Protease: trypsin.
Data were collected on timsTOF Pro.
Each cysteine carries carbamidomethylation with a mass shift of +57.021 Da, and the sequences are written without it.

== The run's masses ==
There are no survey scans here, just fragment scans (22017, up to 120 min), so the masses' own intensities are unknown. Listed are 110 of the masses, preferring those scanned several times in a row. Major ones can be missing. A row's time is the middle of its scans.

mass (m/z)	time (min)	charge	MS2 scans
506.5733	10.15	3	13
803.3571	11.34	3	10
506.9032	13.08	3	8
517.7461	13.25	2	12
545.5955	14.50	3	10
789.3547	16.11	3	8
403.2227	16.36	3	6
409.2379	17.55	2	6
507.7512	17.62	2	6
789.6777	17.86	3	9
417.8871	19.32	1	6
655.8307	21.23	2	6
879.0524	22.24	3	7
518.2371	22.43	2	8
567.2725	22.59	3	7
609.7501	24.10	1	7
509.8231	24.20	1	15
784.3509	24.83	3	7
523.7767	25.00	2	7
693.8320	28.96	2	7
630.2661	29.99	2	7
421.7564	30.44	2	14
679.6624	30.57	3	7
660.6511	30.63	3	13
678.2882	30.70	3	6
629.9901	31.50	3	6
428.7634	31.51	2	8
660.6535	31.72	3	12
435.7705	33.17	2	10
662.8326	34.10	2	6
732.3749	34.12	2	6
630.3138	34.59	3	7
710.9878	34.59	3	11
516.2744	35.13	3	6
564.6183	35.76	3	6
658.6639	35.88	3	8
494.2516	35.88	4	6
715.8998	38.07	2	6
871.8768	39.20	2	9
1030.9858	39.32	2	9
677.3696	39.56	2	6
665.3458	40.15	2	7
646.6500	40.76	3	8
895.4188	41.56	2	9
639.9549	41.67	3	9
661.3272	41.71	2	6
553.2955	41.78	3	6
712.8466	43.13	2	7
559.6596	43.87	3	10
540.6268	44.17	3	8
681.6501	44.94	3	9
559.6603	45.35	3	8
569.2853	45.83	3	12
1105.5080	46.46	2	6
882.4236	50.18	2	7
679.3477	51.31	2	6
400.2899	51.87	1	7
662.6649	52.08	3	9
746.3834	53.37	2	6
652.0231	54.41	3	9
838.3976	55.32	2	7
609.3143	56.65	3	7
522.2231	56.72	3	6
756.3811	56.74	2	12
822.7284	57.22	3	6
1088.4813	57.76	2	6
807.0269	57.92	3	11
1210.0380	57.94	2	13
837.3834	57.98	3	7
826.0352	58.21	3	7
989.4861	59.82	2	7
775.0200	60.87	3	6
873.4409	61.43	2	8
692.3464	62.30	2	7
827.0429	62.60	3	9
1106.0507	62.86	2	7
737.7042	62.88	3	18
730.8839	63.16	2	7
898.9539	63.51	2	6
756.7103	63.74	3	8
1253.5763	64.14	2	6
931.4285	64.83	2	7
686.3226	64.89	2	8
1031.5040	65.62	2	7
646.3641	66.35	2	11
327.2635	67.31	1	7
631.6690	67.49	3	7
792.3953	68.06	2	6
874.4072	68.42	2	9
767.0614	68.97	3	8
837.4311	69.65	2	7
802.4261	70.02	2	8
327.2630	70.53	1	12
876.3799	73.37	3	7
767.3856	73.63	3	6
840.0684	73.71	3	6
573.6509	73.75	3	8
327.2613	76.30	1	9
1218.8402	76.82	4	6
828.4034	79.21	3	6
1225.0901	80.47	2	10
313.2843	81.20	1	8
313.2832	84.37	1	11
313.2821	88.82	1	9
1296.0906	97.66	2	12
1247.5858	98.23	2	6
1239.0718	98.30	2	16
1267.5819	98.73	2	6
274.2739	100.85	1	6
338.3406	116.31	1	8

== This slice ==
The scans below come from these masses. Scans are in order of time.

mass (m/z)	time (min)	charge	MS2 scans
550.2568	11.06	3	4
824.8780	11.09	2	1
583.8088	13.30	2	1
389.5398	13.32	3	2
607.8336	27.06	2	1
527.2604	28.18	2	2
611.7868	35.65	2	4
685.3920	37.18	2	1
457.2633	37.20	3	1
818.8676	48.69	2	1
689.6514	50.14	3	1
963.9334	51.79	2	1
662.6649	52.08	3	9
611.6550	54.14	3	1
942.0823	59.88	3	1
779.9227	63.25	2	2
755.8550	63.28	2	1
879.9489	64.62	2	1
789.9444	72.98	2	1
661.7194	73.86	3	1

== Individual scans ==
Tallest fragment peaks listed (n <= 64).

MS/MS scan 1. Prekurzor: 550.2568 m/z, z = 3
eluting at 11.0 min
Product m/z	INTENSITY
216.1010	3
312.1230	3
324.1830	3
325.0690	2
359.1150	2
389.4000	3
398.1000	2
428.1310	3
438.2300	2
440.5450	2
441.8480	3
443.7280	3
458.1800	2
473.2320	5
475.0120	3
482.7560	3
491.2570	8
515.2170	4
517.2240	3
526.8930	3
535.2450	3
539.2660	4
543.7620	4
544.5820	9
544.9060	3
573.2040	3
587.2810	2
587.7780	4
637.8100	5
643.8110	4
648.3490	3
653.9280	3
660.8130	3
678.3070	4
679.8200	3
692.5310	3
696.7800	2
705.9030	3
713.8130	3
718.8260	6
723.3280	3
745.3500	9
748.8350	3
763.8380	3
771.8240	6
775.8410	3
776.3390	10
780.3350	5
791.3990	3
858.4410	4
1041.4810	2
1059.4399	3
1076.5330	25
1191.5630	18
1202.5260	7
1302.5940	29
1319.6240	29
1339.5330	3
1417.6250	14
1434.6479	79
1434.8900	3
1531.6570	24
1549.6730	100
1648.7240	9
Candidate sequences:
1. VDDQDNSLDRTQSR [99%]
Explained peaks:
m/z 312.1230: b3-H2O
m/z 324.1830: y5^2
m/z 359.1150: internal DDQ
m/z 438.2300: y7^2
m/z 440.5450: y11^3
m/z 458.1800: b4
m/z 473.2320: y8-NH3^2
m/z 491.2570: y4
m/z 544.5820: precursor-NH3^3
m/z 573.2040: b5
m/z 587.2810: y10-H2O^2
m/z 587.7780: y10-NH3^2
m/z 745.3500: y6-NH3
m/z 858.4410: y7-NH3
m/z 1076.5330: y9
m/z 1191.5630: y10
m/z 1302.5940: y11-NH3
m/z 1319.6240: y11
m/z 1417.6250: y12-NH3
m/z 1434.6479: y12
m/z 1531.6570: y13-H2O
m/z 1549.6730: y13

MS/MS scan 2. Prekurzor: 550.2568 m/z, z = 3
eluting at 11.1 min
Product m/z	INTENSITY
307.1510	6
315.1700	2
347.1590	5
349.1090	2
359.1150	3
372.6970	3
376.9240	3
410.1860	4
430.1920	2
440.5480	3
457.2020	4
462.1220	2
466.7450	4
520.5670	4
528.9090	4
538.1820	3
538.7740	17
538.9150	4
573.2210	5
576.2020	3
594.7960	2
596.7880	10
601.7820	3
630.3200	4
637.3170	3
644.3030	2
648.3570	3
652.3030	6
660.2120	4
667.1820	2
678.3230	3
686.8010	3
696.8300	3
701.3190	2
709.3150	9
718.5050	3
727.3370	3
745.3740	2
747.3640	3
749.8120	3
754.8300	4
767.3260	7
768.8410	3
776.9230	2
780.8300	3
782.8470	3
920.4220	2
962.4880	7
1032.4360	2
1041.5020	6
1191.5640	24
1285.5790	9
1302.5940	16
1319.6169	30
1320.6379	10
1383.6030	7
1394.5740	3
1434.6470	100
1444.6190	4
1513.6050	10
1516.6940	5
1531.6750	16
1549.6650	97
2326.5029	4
Same precursor as scan 1 and at about the same time. Recurring here: that scan's y10, y11, y11^3, y12 and y13.
Candidate sequences:
1. VDDQDNSLDRTQSR [90%]
Explained peaks:
m/z 315.1700: y5-H2O^2
m/z 359.1150: internal DDQ
m/z 372.6970: y6-H2O^2
m/z 430.1920: internal DNSL
m/z 440.5480: y11^3
m/z 538.7740: y9^2
m/z 573.2210: b5
m/z 630.3200: y5-NH3
m/z 709.3150: y12-NH3^2
m/z 962.4880: y8
m/z 1191.5640: y10
m/z 1302.5940: y11-NH3
m/z 1319.6169: y11
m/z 1434.6470: y12
m/z 1531.6750: y13-H2O
m/z 1549.6650: y13

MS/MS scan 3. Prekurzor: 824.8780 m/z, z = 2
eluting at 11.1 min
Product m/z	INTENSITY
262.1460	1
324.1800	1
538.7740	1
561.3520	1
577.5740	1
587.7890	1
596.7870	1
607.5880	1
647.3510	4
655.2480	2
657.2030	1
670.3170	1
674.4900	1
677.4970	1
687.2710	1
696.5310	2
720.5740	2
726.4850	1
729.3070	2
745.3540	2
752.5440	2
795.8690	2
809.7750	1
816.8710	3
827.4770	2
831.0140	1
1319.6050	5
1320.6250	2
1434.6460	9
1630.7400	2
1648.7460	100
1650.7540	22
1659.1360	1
The same neutral mass as scan 2, at another charge and at about the same time. The peaks in common include scan 2's y9^2, y11 and y12.
Candidate sequences:
1. VDDQDNSLDRTQSR [90%]
Explained peaks:
m/z 262.1460: y2
m/z 538.7740: y9^2
m/z 647.3510: y5
m/z 687.2710: b6
m/z 729.3070: b13-NH3^2
m/z 745.3540: y6-NH3
m/z 1319.6050: y11
m/z 1434.6460: y12
m/z 1648.7460: precursor

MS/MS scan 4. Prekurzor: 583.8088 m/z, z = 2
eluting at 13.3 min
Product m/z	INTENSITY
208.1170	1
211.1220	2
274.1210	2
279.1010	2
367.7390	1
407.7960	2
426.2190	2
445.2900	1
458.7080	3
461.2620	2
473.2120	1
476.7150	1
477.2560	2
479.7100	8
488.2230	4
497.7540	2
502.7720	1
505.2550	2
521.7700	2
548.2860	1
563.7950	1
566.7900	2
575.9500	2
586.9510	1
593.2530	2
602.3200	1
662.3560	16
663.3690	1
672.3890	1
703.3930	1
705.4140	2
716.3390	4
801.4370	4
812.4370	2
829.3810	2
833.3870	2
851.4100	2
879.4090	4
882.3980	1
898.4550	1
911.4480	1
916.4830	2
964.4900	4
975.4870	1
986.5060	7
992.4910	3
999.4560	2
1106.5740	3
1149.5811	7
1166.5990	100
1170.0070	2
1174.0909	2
Candidate sequences:
1. YANRPGGYIR [90%]
Explained peaks:
m/z 477.2560: a4
m/z 488.2230: b4-NH3
m/z 505.2550: b4
m/z 548.2860: y5-NH3
m/z 662.3560: y6
m/z 716.3390: b7
m/z 801.4370: y7-NH3
m/z 851.4100: a8
m/z 879.4090: b8
m/z 964.4900: a9
m/z 975.4870: b9-NH3
m/z 986.5060: y9-NH3
m/z 992.4910: b9
m/z 1166.5990: precursor

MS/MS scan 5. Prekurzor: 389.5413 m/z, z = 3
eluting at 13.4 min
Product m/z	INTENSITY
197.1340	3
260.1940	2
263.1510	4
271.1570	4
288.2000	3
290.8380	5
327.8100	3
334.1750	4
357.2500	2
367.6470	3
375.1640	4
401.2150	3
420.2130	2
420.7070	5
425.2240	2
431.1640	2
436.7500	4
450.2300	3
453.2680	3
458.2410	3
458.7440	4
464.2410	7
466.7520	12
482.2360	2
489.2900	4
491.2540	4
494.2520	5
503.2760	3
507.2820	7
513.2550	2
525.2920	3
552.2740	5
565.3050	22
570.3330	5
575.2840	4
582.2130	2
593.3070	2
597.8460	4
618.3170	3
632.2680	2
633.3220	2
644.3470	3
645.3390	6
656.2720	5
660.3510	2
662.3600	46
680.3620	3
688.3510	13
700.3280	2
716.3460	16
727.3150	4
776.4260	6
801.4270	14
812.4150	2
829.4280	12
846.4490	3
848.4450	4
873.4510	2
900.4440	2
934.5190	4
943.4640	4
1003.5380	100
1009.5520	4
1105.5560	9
Candidate sequences:
1. YANRPGGYIR [99%]
Explained peaks:
m/z 288.2000: y2
m/z 334.1750: internal GYI
m/z 375.1640: internal PGGY
m/z 401.2150: y7-NH3^2
m/z 425.2240: internal NRPG
m/z 458.2410: y8-NH3^2
m/z 466.7520: y8^2
m/z 491.2540: y4-NH3
m/z 565.3050: y5
m/z 645.3390: y6-NH3
m/z 662.3600: y6
m/z 688.3510: a7
m/z 716.3460: b7
m/z 801.4270: y7-NH3
m/z 1003.5380: y9

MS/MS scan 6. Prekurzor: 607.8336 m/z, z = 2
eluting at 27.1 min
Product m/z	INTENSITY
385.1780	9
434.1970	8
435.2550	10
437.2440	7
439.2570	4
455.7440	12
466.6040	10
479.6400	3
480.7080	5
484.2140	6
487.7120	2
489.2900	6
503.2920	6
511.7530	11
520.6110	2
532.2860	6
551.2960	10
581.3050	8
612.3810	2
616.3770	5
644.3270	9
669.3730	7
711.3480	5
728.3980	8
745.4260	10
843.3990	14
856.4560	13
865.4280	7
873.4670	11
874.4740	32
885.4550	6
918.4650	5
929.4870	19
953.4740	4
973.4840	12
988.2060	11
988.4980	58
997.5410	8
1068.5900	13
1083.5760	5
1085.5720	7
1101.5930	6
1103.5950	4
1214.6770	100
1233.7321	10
Candidate sequences:
1. ILDQELREAK [99%]
Explained peaks:
m/z 437.2440: y7^2
m/z 503.2920: y4
m/z 551.2960: y9^2
m/z 616.3770: y5
m/z 728.3980: y6-NH3
m/z 745.4260: y6
m/z 856.4560: y7-NH3
m/z 873.4670: y7
m/z 988.4980: y8
m/z 997.5410: b8
m/z 1083.5760: y9-H2O
m/z 1101.5930: y9
m/z 1214.6770: precursor

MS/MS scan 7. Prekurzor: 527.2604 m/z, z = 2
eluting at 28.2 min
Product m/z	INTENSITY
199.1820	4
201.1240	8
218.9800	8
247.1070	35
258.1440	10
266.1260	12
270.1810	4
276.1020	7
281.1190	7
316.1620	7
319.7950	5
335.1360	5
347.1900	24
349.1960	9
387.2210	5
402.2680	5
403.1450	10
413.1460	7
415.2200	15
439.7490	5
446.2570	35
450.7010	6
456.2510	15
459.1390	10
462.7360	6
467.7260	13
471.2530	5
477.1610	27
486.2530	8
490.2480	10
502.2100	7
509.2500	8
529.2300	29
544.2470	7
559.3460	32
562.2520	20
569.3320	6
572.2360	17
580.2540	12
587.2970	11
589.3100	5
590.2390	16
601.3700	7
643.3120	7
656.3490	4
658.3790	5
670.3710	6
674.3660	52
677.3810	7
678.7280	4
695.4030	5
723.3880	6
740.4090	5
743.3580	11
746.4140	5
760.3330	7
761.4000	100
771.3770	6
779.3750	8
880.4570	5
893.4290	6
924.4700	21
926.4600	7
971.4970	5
Candidate sequences:
1. EYSDLVAEK [99%]
Explained peaks:
m/z 258.1440: y2-H2O
m/z 347.1900: y3
m/z 415.2200: internal SDLV
m/z 446.2570: y4
m/z 462.7360: y8^2
m/z 477.1610: b4-H2O
m/z 559.3460: y5
m/z 590.2390: b5-H2O
m/z 656.3490: y6-H2O
m/z 674.3660: y6
m/z 760.3330: b7-H2O
m/z 761.4000: y7
m/z 924.4700: y8

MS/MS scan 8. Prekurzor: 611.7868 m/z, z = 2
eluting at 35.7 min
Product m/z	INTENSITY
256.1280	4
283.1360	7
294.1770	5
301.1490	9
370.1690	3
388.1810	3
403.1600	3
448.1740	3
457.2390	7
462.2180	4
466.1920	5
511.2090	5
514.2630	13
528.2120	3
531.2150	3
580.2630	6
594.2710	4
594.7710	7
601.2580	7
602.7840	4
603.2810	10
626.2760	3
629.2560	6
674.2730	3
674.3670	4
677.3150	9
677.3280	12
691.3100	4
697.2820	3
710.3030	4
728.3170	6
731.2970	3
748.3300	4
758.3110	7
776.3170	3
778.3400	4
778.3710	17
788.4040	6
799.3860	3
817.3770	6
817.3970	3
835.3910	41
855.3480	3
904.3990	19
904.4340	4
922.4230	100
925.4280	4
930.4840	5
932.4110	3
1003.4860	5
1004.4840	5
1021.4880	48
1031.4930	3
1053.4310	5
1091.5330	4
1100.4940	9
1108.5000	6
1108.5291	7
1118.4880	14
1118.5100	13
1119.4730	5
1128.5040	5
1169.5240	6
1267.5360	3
Candidate sequences:
1. NSVSGTYGYFK [99%]
Explained peaks:
m/z 283.1360: b3-H2O
m/z 294.1770: y2
m/z 301.1490: b3
m/z 370.1690: b4-H2O
m/z 388.1810: b4
m/z 457.2390: y3
m/z 514.2630: y4
m/z 602.7840: precursor-H2O^2
m/z 603.2810: precursor-NH3^2
m/z 677.3280: y5
m/z 691.3100: b7-H2O
m/z 748.3300: b8-H2O
m/z 778.3710: y6
m/z 817.3970: y7-H2O
m/z 835.3910: y7
m/z 904.3990: y8-H2O
m/z 922.4230: y8
m/z 1003.4860: y9-H2O
m/z 1004.4840: y9-H2O iso1
m/z 1021.4880: y9
m/z 1108.5291: y10

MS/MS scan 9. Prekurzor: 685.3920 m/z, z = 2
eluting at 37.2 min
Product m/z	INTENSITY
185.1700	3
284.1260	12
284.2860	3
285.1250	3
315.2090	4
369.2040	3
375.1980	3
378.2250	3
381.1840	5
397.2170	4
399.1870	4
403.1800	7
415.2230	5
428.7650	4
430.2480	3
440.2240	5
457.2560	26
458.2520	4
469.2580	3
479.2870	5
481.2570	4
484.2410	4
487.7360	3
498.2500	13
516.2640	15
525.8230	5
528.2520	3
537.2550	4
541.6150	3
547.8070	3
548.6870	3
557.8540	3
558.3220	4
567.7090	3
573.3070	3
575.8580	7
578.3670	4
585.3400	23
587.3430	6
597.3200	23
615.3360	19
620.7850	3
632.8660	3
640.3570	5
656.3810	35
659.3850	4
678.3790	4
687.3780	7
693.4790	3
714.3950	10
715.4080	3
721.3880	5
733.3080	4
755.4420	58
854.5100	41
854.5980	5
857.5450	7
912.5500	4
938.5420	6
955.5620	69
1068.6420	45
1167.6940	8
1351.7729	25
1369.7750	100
Candidate sequences:
1. DSVLTVVAKPNAR [99%]
Explained peaks:
m/z 284.1260: b3-H2O
m/z 378.2250: y7^2
m/z 415.2230: b4
m/z 440.2240: y4-NH3
m/z 457.2560: y4
m/z 498.2500: b5-H2O
m/z 516.2640: b5
m/z 525.8230: y10-H2O^2
m/z 575.8580: y11-NH3^2
m/z 585.3400: y5
m/z 597.3200: b6-H2O
m/z 615.3360: b6
m/z 656.3810: y6
m/z 714.3950: b7
m/z 755.4420: y7
m/z 854.5100: y8
m/z 938.5420: y9-NH3
m/z 955.5620: y9
m/z 1068.6420: y10
m/z 1167.6940: y11
m/z 1369.7750: precursor

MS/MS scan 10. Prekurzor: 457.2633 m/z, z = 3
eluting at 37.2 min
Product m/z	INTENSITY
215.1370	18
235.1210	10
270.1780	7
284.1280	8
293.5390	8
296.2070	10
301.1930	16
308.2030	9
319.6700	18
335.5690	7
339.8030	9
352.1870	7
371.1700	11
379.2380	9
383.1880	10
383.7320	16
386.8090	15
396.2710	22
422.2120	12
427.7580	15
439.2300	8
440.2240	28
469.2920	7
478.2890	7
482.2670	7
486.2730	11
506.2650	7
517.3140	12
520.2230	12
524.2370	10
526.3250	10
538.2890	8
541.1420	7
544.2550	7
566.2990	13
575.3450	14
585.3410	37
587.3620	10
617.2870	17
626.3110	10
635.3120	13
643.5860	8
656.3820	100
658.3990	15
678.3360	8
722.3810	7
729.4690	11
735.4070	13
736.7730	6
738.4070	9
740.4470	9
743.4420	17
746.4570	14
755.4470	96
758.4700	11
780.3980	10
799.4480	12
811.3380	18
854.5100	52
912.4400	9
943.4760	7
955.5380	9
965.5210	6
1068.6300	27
The same neutral mass as scan 9, in a different charge state and at about the same time. Shared peaks include that scan's y5, y6, y7, y8 and y10.
Candidate sequences:
1. DSVLTVVAKPNAR [90%]
Explained peaks:
m/z 270.1780: internal VVA
m/z 284.1280: b3-H2O
m/z 427.7580: y8^2
m/z 440.2240: y4-NH3
m/z 478.2890: y9^2
m/z 526.3250: y10-NH3^2
m/z 575.3450: y11-H2O^2
m/z 585.3410: y5
m/z 656.3820: y6
m/z 738.4070: y7-NH3
m/z 755.4470: y7
m/z 854.5100: y8
m/z 1068.6300: y10

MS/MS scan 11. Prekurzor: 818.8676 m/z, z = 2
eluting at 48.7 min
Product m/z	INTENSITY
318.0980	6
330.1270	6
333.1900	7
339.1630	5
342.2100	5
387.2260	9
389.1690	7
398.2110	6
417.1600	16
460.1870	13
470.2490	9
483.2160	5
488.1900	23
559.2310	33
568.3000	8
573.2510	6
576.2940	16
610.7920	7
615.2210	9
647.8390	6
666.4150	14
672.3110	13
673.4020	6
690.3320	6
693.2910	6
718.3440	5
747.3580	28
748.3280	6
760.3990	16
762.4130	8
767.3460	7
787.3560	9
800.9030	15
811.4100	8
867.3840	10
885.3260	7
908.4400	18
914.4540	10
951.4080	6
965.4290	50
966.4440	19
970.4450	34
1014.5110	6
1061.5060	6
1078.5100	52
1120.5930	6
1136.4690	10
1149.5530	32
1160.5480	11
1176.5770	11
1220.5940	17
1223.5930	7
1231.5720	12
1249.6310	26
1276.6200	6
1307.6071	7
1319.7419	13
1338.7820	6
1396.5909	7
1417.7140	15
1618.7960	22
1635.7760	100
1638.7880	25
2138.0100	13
Candidate sequences:
1. SDDVAAIM[+15.9949]AGDLESAR [99%]
Explained peaks:
m/z 318.0980: b3
m/z 330.1270: internal DDV
m/z 333.1900: y3
m/z 417.1600: b4
m/z 483.2160: y9^2
m/z 488.1900: b5
m/z 559.2310: b6
m/z 610.7920: y12^2
m/z 672.3110: b7
m/z 690.3320: y6
m/z 747.3580: y7
m/z 965.4290: y9
m/z 1014.5110: y10-CH4SO
m/z 1061.5060: y10-NH3
m/z 1078.5100: y10
m/z 1149.5530: y11
m/z 1220.5940: y12

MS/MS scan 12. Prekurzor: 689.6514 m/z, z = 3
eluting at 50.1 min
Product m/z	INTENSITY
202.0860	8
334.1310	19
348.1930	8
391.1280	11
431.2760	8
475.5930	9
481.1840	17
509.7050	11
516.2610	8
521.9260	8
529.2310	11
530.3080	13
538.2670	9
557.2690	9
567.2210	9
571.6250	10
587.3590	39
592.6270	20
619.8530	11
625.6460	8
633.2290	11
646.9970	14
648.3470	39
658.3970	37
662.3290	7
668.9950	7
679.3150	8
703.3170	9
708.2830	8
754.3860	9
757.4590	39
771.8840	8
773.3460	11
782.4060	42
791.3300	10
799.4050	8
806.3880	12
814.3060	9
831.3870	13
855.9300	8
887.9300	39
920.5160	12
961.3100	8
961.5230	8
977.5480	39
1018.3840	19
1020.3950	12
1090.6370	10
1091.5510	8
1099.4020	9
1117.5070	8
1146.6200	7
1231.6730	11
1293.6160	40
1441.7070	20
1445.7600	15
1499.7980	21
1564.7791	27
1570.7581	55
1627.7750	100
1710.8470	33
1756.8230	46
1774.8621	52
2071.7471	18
Candidate sequences:
1. EYFGEM[+15.9949]GM[+15.9949]LGYVAGVQRK [99%]
Explained peaks:
m/z 391.1280: internal GEM[+15.9949]G
m/z 431.2760: y3
m/z 587.3590: y5
m/z 658.3970: y6
m/z 757.4590: y7
m/z 855.9300: y16-CH4SO^2
m/z 887.9300: y16^2
m/z 920.5160: y8
m/z 977.5480: y9
m/z 1090.6370: y10
m/z 1441.7070: y13
m/z 1570.7581: y14
m/z 1627.7750: y15
m/z 1710.8470: y16-CH4SO
m/z 1756.8230: y16-H2O
m/z 1774.8621: y16

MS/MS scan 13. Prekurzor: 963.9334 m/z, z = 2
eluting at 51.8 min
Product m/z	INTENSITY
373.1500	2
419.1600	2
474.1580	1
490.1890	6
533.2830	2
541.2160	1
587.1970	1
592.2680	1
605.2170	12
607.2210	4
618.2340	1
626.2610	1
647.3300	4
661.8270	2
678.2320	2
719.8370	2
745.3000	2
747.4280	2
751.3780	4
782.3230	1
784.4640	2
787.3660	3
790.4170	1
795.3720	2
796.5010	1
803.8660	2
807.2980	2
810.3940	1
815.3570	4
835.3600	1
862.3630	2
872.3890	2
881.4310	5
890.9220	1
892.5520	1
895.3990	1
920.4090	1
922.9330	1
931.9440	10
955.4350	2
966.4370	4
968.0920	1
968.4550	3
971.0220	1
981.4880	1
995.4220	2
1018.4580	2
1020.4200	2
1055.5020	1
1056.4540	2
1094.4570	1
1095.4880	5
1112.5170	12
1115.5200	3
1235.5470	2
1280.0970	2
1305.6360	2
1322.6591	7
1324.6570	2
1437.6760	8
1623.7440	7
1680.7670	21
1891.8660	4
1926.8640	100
Candidate sequences:
1. M[+15.9949]VGN[+0.9840]ADPIGSSAYNDALSK [98%]
Explained peaks:
m/z 419.1600: b4
m/z 490.1890: b5
m/z 533.2830: y5
m/z 605.2170: b6
m/z 647.3300: y6
m/z 661.8270: y13^2
m/z 787.3660: a8
m/z 803.8660: y16-NH3^2
m/z 810.3940: y7
m/z 815.3570: b8
m/z 872.3890: b9
m/z 881.4310: y8
m/z 955.4350: precursor-NH3^2
m/z 968.4550: y9
m/z 1055.5020: y10
m/z 1095.4880: y11-NH3
m/z 1112.5170: y11
m/z 1305.6360: y13-NH3
m/z 1322.6591: y13
m/z 1437.6760: y14
m/z 1623.7440: y16
m/z 1680.7670: y17
m/z 1926.8640: precursor

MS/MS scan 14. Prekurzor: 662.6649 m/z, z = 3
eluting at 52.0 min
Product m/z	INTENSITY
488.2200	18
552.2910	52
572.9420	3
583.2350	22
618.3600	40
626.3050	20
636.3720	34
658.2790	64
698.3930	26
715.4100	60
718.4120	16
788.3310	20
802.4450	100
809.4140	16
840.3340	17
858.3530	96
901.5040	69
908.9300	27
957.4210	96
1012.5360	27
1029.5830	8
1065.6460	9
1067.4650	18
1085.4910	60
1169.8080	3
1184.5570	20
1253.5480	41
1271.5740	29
Candidate sequences:
1. EGEERGEAVQVSPPFLGGK [90%]
Explained peaks:
m/z 618.3600: y6
m/z 658.2790: b6
m/z 698.3930: y7-NH3
m/z 715.4100: y7
m/z 802.4450: y8
m/z 840.3340: b8-H2O
m/z 858.3530: b8
m/z 901.5040: y9
m/z 957.4210: b9
m/z 1012.5360: y10-NH3
m/z 1029.5830: y10
m/z 1067.4650: b10-H2O
m/z 1085.4910: b10
m/z 1184.5570: b11
m/z 1271.5740: b12

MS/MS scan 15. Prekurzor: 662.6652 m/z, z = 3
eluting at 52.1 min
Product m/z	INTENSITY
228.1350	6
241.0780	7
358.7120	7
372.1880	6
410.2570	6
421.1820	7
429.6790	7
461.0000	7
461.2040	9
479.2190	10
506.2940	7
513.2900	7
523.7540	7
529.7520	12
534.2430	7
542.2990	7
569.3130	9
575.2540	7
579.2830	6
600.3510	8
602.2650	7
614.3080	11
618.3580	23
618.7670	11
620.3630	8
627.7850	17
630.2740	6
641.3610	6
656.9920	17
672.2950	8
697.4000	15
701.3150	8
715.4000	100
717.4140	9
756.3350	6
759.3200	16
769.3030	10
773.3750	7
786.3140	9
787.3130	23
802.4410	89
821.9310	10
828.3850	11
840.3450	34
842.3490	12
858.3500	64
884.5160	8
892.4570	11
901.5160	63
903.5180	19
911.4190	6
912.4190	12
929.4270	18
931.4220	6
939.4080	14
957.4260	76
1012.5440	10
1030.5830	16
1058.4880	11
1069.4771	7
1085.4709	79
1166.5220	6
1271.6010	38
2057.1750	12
Same precursor as scan 14 and at about the same time. Recurring here: scan 14's b8, b9, b10, b12, y6, y7, y8 and y9.
Candidate sequences:
1. EGEERGEAVQVSPPFLGGK [90%]
Explained peaks:
m/z 228.1350: internal VQ
m/z 429.6790: b8^2
m/z 479.2190: b9^2
m/z 506.2940: y10-H2O^2
m/z 534.2430: b10-H2O^2
m/z 600.3510: y12^2
m/z 618.3580: y6
m/z 627.7850: b12-NH3^2
m/z 656.9920: precursor-NH3^3
m/z 715.4000: y7
m/z 759.3200: a7
m/z 769.3030: b7-H2O
m/z 787.3130: b7
m/z 802.4410: y8
m/z 840.3450: b8-H2O
m/z 858.3500: b8
m/z 901.5160: y9
m/z 911.4190: b18-H2O^2
m/z 929.4270: a9
m/z 939.4080: b9-H2O
m/z 957.4260: b9
m/z 1012.5440: y10-NH3
m/z 1085.4709: b10
m/z 1166.5220: b11-H2O
m/z 1271.6010: b12

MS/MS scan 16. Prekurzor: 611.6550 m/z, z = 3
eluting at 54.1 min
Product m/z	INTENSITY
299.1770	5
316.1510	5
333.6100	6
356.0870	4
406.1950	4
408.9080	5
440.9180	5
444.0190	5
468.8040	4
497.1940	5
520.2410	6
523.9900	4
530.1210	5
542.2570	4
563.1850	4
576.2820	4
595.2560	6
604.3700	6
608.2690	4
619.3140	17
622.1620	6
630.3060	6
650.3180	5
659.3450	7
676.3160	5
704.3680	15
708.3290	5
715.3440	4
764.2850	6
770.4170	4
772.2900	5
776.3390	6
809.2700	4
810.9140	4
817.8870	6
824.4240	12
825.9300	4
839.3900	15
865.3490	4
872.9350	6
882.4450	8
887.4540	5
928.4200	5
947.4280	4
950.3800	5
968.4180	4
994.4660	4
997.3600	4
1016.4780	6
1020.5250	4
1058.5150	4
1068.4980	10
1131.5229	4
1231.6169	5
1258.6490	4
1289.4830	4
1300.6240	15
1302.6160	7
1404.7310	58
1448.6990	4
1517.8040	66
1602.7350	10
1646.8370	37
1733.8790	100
Candidate sequences:
1. VSEISAERIEDATTALK [90%]
Explained peaks:
m/z 316.1510: b3
m/z 604.3700: y6
m/z 659.3450: y12^2
m/z 1300.6240: b12
m/z 1404.7310: y13
m/z 1517.8040: y14
m/z 1646.8370: y15
m/z 1733.8790: y16

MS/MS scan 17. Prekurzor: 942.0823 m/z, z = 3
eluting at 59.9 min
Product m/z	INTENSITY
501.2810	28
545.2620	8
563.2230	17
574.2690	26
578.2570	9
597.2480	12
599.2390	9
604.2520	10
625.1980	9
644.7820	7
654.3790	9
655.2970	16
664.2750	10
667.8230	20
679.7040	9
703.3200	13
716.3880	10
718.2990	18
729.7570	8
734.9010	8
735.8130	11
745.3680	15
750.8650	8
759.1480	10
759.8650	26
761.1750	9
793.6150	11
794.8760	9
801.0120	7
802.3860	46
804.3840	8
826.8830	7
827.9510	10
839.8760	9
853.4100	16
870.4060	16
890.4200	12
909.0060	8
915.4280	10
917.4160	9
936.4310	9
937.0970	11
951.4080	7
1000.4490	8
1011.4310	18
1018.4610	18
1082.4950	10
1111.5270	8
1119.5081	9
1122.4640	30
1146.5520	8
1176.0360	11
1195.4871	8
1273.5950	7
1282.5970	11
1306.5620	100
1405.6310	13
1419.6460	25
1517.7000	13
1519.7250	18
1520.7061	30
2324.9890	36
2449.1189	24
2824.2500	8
Candidate sequences:
1. NMITGAAQM[+31.9898]DGAILVCGATDGPM[+15.9949]PQTR [25%]
2. NM[+31.9898]ITGAAQMDGAILVCGATDGPM[+15.9949]PQTR [10%]
3. another sequence or form [65%]
Explained peaks, assuming the first:
m/z 501.2810: y4
m/z 545.2620: y10^2
m/z 644.7820: y12-H2O^2
m/z 703.3200: y13^2
m/z 745.3680: y6
m/z 750.8650: y14-H2O^2
m/z 759.8650: y14^2
m/z 802.3860: y7
m/z 917.4160: y8
m/z 936.4310: precursor-NH3^3
m/z 1000.4490: y9-H2O
m/z 1018.4610: y9
m/z 1122.4640: b11
m/z 1306.5620: b13
m/z 1405.6310: y13
m/z 1419.6460: b14
m/z 2449.1189: y24-NH3

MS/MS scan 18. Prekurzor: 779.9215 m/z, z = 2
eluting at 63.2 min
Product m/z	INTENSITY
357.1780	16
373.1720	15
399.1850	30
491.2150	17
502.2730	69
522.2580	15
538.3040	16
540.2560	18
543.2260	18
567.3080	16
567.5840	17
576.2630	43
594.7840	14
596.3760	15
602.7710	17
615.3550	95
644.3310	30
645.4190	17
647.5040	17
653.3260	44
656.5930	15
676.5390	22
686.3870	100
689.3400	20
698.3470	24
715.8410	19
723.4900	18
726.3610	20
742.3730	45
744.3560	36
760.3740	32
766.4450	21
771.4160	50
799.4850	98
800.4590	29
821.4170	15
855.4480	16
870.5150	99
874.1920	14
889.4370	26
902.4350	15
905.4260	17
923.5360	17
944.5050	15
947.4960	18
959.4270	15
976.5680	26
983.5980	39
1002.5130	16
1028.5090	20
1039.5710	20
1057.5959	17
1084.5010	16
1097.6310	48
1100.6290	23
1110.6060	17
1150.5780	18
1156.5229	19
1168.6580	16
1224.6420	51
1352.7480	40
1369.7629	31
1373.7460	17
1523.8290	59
Candidate sequences:
1. STTTANLALALAAGGAR [99%]
Explained peaks:
m/z 373.1720: b4-H2O
m/z 502.2730: y6
m/z 576.2630: b6
m/z 615.3550: y7
m/z 686.3870: y8
m/z 689.3400: b7
m/z 742.3730: b8-H2O
m/z 760.3740: b8
m/z 771.4160: precursor-NH3^2
m/z 799.4850: y9
m/z 855.4480: b9-H2O
m/z 870.5150: y10
m/z 944.5050: b10
m/z 983.5980: y11
m/z 1039.5710: b11-H2O
m/z 1057.5959: b11
m/z 1097.6310: y12
m/z 1110.6060: b12-H2O
m/z 1168.6580: y13
m/z 1352.7480: y15-H2O

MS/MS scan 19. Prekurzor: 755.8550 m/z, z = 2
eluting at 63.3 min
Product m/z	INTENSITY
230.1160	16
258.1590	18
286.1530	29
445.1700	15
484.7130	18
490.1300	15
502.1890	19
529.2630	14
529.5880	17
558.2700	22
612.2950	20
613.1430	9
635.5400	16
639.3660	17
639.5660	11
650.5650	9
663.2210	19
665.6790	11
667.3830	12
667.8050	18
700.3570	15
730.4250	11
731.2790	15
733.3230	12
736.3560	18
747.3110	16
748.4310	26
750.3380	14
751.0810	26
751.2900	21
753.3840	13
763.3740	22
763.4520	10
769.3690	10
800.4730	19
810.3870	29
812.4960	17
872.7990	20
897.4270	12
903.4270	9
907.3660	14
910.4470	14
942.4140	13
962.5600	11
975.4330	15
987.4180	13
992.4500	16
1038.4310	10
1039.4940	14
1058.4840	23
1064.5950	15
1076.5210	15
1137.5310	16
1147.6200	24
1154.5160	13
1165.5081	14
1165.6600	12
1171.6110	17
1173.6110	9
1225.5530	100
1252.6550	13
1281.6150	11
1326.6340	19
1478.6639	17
Candidate sequences:
1. WVADEFAESTLDK [90%]
Explained peaks:
m/z 258.1590: a2
m/z 286.1530: b2
m/z 763.3740: y7
m/z 910.4470: y8
m/z 1039.4940: y9
m/z 1154.5160: y10
m/z 1225.5530: y11

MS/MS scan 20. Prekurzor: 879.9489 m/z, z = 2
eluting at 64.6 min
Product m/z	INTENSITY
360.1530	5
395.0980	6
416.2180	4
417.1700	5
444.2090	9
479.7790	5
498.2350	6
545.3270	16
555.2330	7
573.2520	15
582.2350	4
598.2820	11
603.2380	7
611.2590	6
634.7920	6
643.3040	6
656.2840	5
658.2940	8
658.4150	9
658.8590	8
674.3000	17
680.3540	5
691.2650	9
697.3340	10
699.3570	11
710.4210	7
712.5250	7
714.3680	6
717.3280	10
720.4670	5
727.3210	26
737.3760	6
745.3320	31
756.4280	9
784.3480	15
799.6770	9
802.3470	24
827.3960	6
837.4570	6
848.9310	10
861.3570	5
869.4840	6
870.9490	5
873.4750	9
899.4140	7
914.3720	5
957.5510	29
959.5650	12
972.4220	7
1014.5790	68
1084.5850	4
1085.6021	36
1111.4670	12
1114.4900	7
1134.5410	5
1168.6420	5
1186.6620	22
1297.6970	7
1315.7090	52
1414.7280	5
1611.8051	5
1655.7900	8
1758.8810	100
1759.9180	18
Candidate sequences:
1. SQEVETAGPTTIGDLIK [99%]
Explained peaks:
m/z 444.2090: b4
m/z 545.3270: y5
m/z 555.2330: b5-H2O
m/z 573.2520: b5
m/z 656.2840: b6-H2O
m/z 658.4150: y6
m/z 674.3000: b6
m/z 727.3210: b7-H2O
m/z 745.3320: b7
m/z 784.3480: b8-H2O
m/z 802.3470: b8
m/z 870.9490: precursor-H2O^2
m/z 899.4140: b9
m/z 957.5510: y9
m/z 1014.5790: y10
m/z 1085.6021: y11
m/z 1168.6420: y12-H2O
m/z 1186.6620: y12
m/z 1297.6970: y13-H2O
m/z 1315.7090: y13

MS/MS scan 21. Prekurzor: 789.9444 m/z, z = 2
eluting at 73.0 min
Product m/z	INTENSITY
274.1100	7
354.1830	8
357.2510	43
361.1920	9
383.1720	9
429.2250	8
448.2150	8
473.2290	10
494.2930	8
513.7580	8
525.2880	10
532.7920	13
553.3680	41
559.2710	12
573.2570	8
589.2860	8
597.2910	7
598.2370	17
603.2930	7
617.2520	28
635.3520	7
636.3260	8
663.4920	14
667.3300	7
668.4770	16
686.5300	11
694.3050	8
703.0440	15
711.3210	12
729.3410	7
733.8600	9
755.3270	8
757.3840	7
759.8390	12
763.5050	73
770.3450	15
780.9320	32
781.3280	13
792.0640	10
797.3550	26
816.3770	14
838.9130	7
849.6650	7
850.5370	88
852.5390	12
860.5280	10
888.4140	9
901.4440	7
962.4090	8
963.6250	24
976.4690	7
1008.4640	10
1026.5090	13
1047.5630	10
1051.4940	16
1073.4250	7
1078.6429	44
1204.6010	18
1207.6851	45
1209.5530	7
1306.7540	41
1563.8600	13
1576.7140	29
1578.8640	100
Candidate sequences:
1. NGTVEDLSPIPVPIK [99%]
Explained peaks:
m/z 354.1830: b4-H2O
m/z 357.2510: y3
m/z 553.3680: y5
m/z 598.2370: b6-H2O
m/z 711.3210: b7-H2O
m/z 729.3410: b7
m/z 763.5050: y7
m/z 780.9320: precursor-H2O^2
m/z 816.3770: b8
m/z 850.5370: y8
m/z 963.6250: y9
m/z 1026.5090: b10
m/z 1078.6429: y10
m/z 1204.6010: b12-H2O
m/z 1207.6851: y11
m/z 1306.7540: y12
m/z 1578.8640: precursor

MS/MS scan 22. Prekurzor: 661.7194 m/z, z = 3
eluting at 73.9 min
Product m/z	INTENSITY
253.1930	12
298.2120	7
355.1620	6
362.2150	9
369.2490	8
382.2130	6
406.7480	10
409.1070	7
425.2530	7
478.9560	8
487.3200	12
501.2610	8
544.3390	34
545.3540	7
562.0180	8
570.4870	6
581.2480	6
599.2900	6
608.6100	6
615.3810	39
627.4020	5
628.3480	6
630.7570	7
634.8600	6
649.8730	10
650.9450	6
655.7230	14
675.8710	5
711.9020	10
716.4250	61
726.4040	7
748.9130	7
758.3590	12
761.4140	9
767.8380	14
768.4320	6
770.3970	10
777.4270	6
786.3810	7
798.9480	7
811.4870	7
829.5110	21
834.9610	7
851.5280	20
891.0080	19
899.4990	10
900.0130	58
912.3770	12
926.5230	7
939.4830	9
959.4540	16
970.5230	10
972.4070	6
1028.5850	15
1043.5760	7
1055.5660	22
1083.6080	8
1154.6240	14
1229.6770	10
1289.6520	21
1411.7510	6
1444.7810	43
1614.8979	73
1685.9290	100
Candidate sequences:
1. ALIAGISKGDEVLTAGGILGK [99%]
Explained peaks:
m/z 298.2120: b3
m/z 369.2490: b4
m/z 406.7480: y9-NH3^2
m/z 487.3200: y5
m/z 544.3390: y6
m/z 615.3810: y7
m/z 655.7230: precursor-H2O^3
m/z 675.8710: b14-H2O^2
m/z 711.9020: b15-NH3^2
m/z 716.4250: y8
m/z 748.9130: b16^2
m/z 768.4320: b17-H2O^2
m/z 777.4270: b17^2
m/z 798.9480: y17-H2O^2
m/z 811.4870: b9
m/z 829.5110: y9
m/z 834.9610: y18-NH3^2
m/z 891.0080: y19-H2O^2
m/z 900.0130: y19^2
m/z 926.5230: b10
m/z 1055.5660: b11
m/z 1154.6240: b12
m/z 1229.6770: y13
m/z 1444.7810: y15
m/z 1614.8979: y17
m/z 1685.9290: y18

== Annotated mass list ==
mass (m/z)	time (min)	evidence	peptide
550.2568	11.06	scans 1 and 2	VDDQDNSLDRTQSR
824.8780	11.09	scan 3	VDDQDNSLDRTQSR
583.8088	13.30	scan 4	YANRPGGYIR
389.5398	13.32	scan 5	YANRPGGYIR
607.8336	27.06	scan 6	ILDQELREAK
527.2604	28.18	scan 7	EYSDLVAEK
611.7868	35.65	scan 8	NSVSGTYGYFK
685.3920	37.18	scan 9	DSVLTVVAKPNAR
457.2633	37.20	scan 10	DSVLTVVAKPNAR
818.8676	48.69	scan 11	SDDVAAIM[+15.9949]AGDLESAR
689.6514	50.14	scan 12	EYFGEM[+15.9949]GM[+15.9949]LGYVAGVQRK
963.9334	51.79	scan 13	M[+15.9949]VGN[+0.9840]ADPIGSSAYNDALSK
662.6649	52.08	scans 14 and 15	EGEERGEAVQVSPPFLGGK
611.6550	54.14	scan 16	VSEISAERIEDATTALK
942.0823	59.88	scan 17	NMITGAAQM[+31.9898]DGAILVCGATDGPM[+15.9949]PQTR (only a guess)
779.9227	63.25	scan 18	STTTANLALALAAGGAR
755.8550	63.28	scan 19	WVADEFAESTLDK
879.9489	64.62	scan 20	SQEVETAGPTTIGDLIK
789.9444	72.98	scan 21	NGTVEDLSPIPVPIK
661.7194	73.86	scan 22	ALIAGISKGDEVLTAGGILGK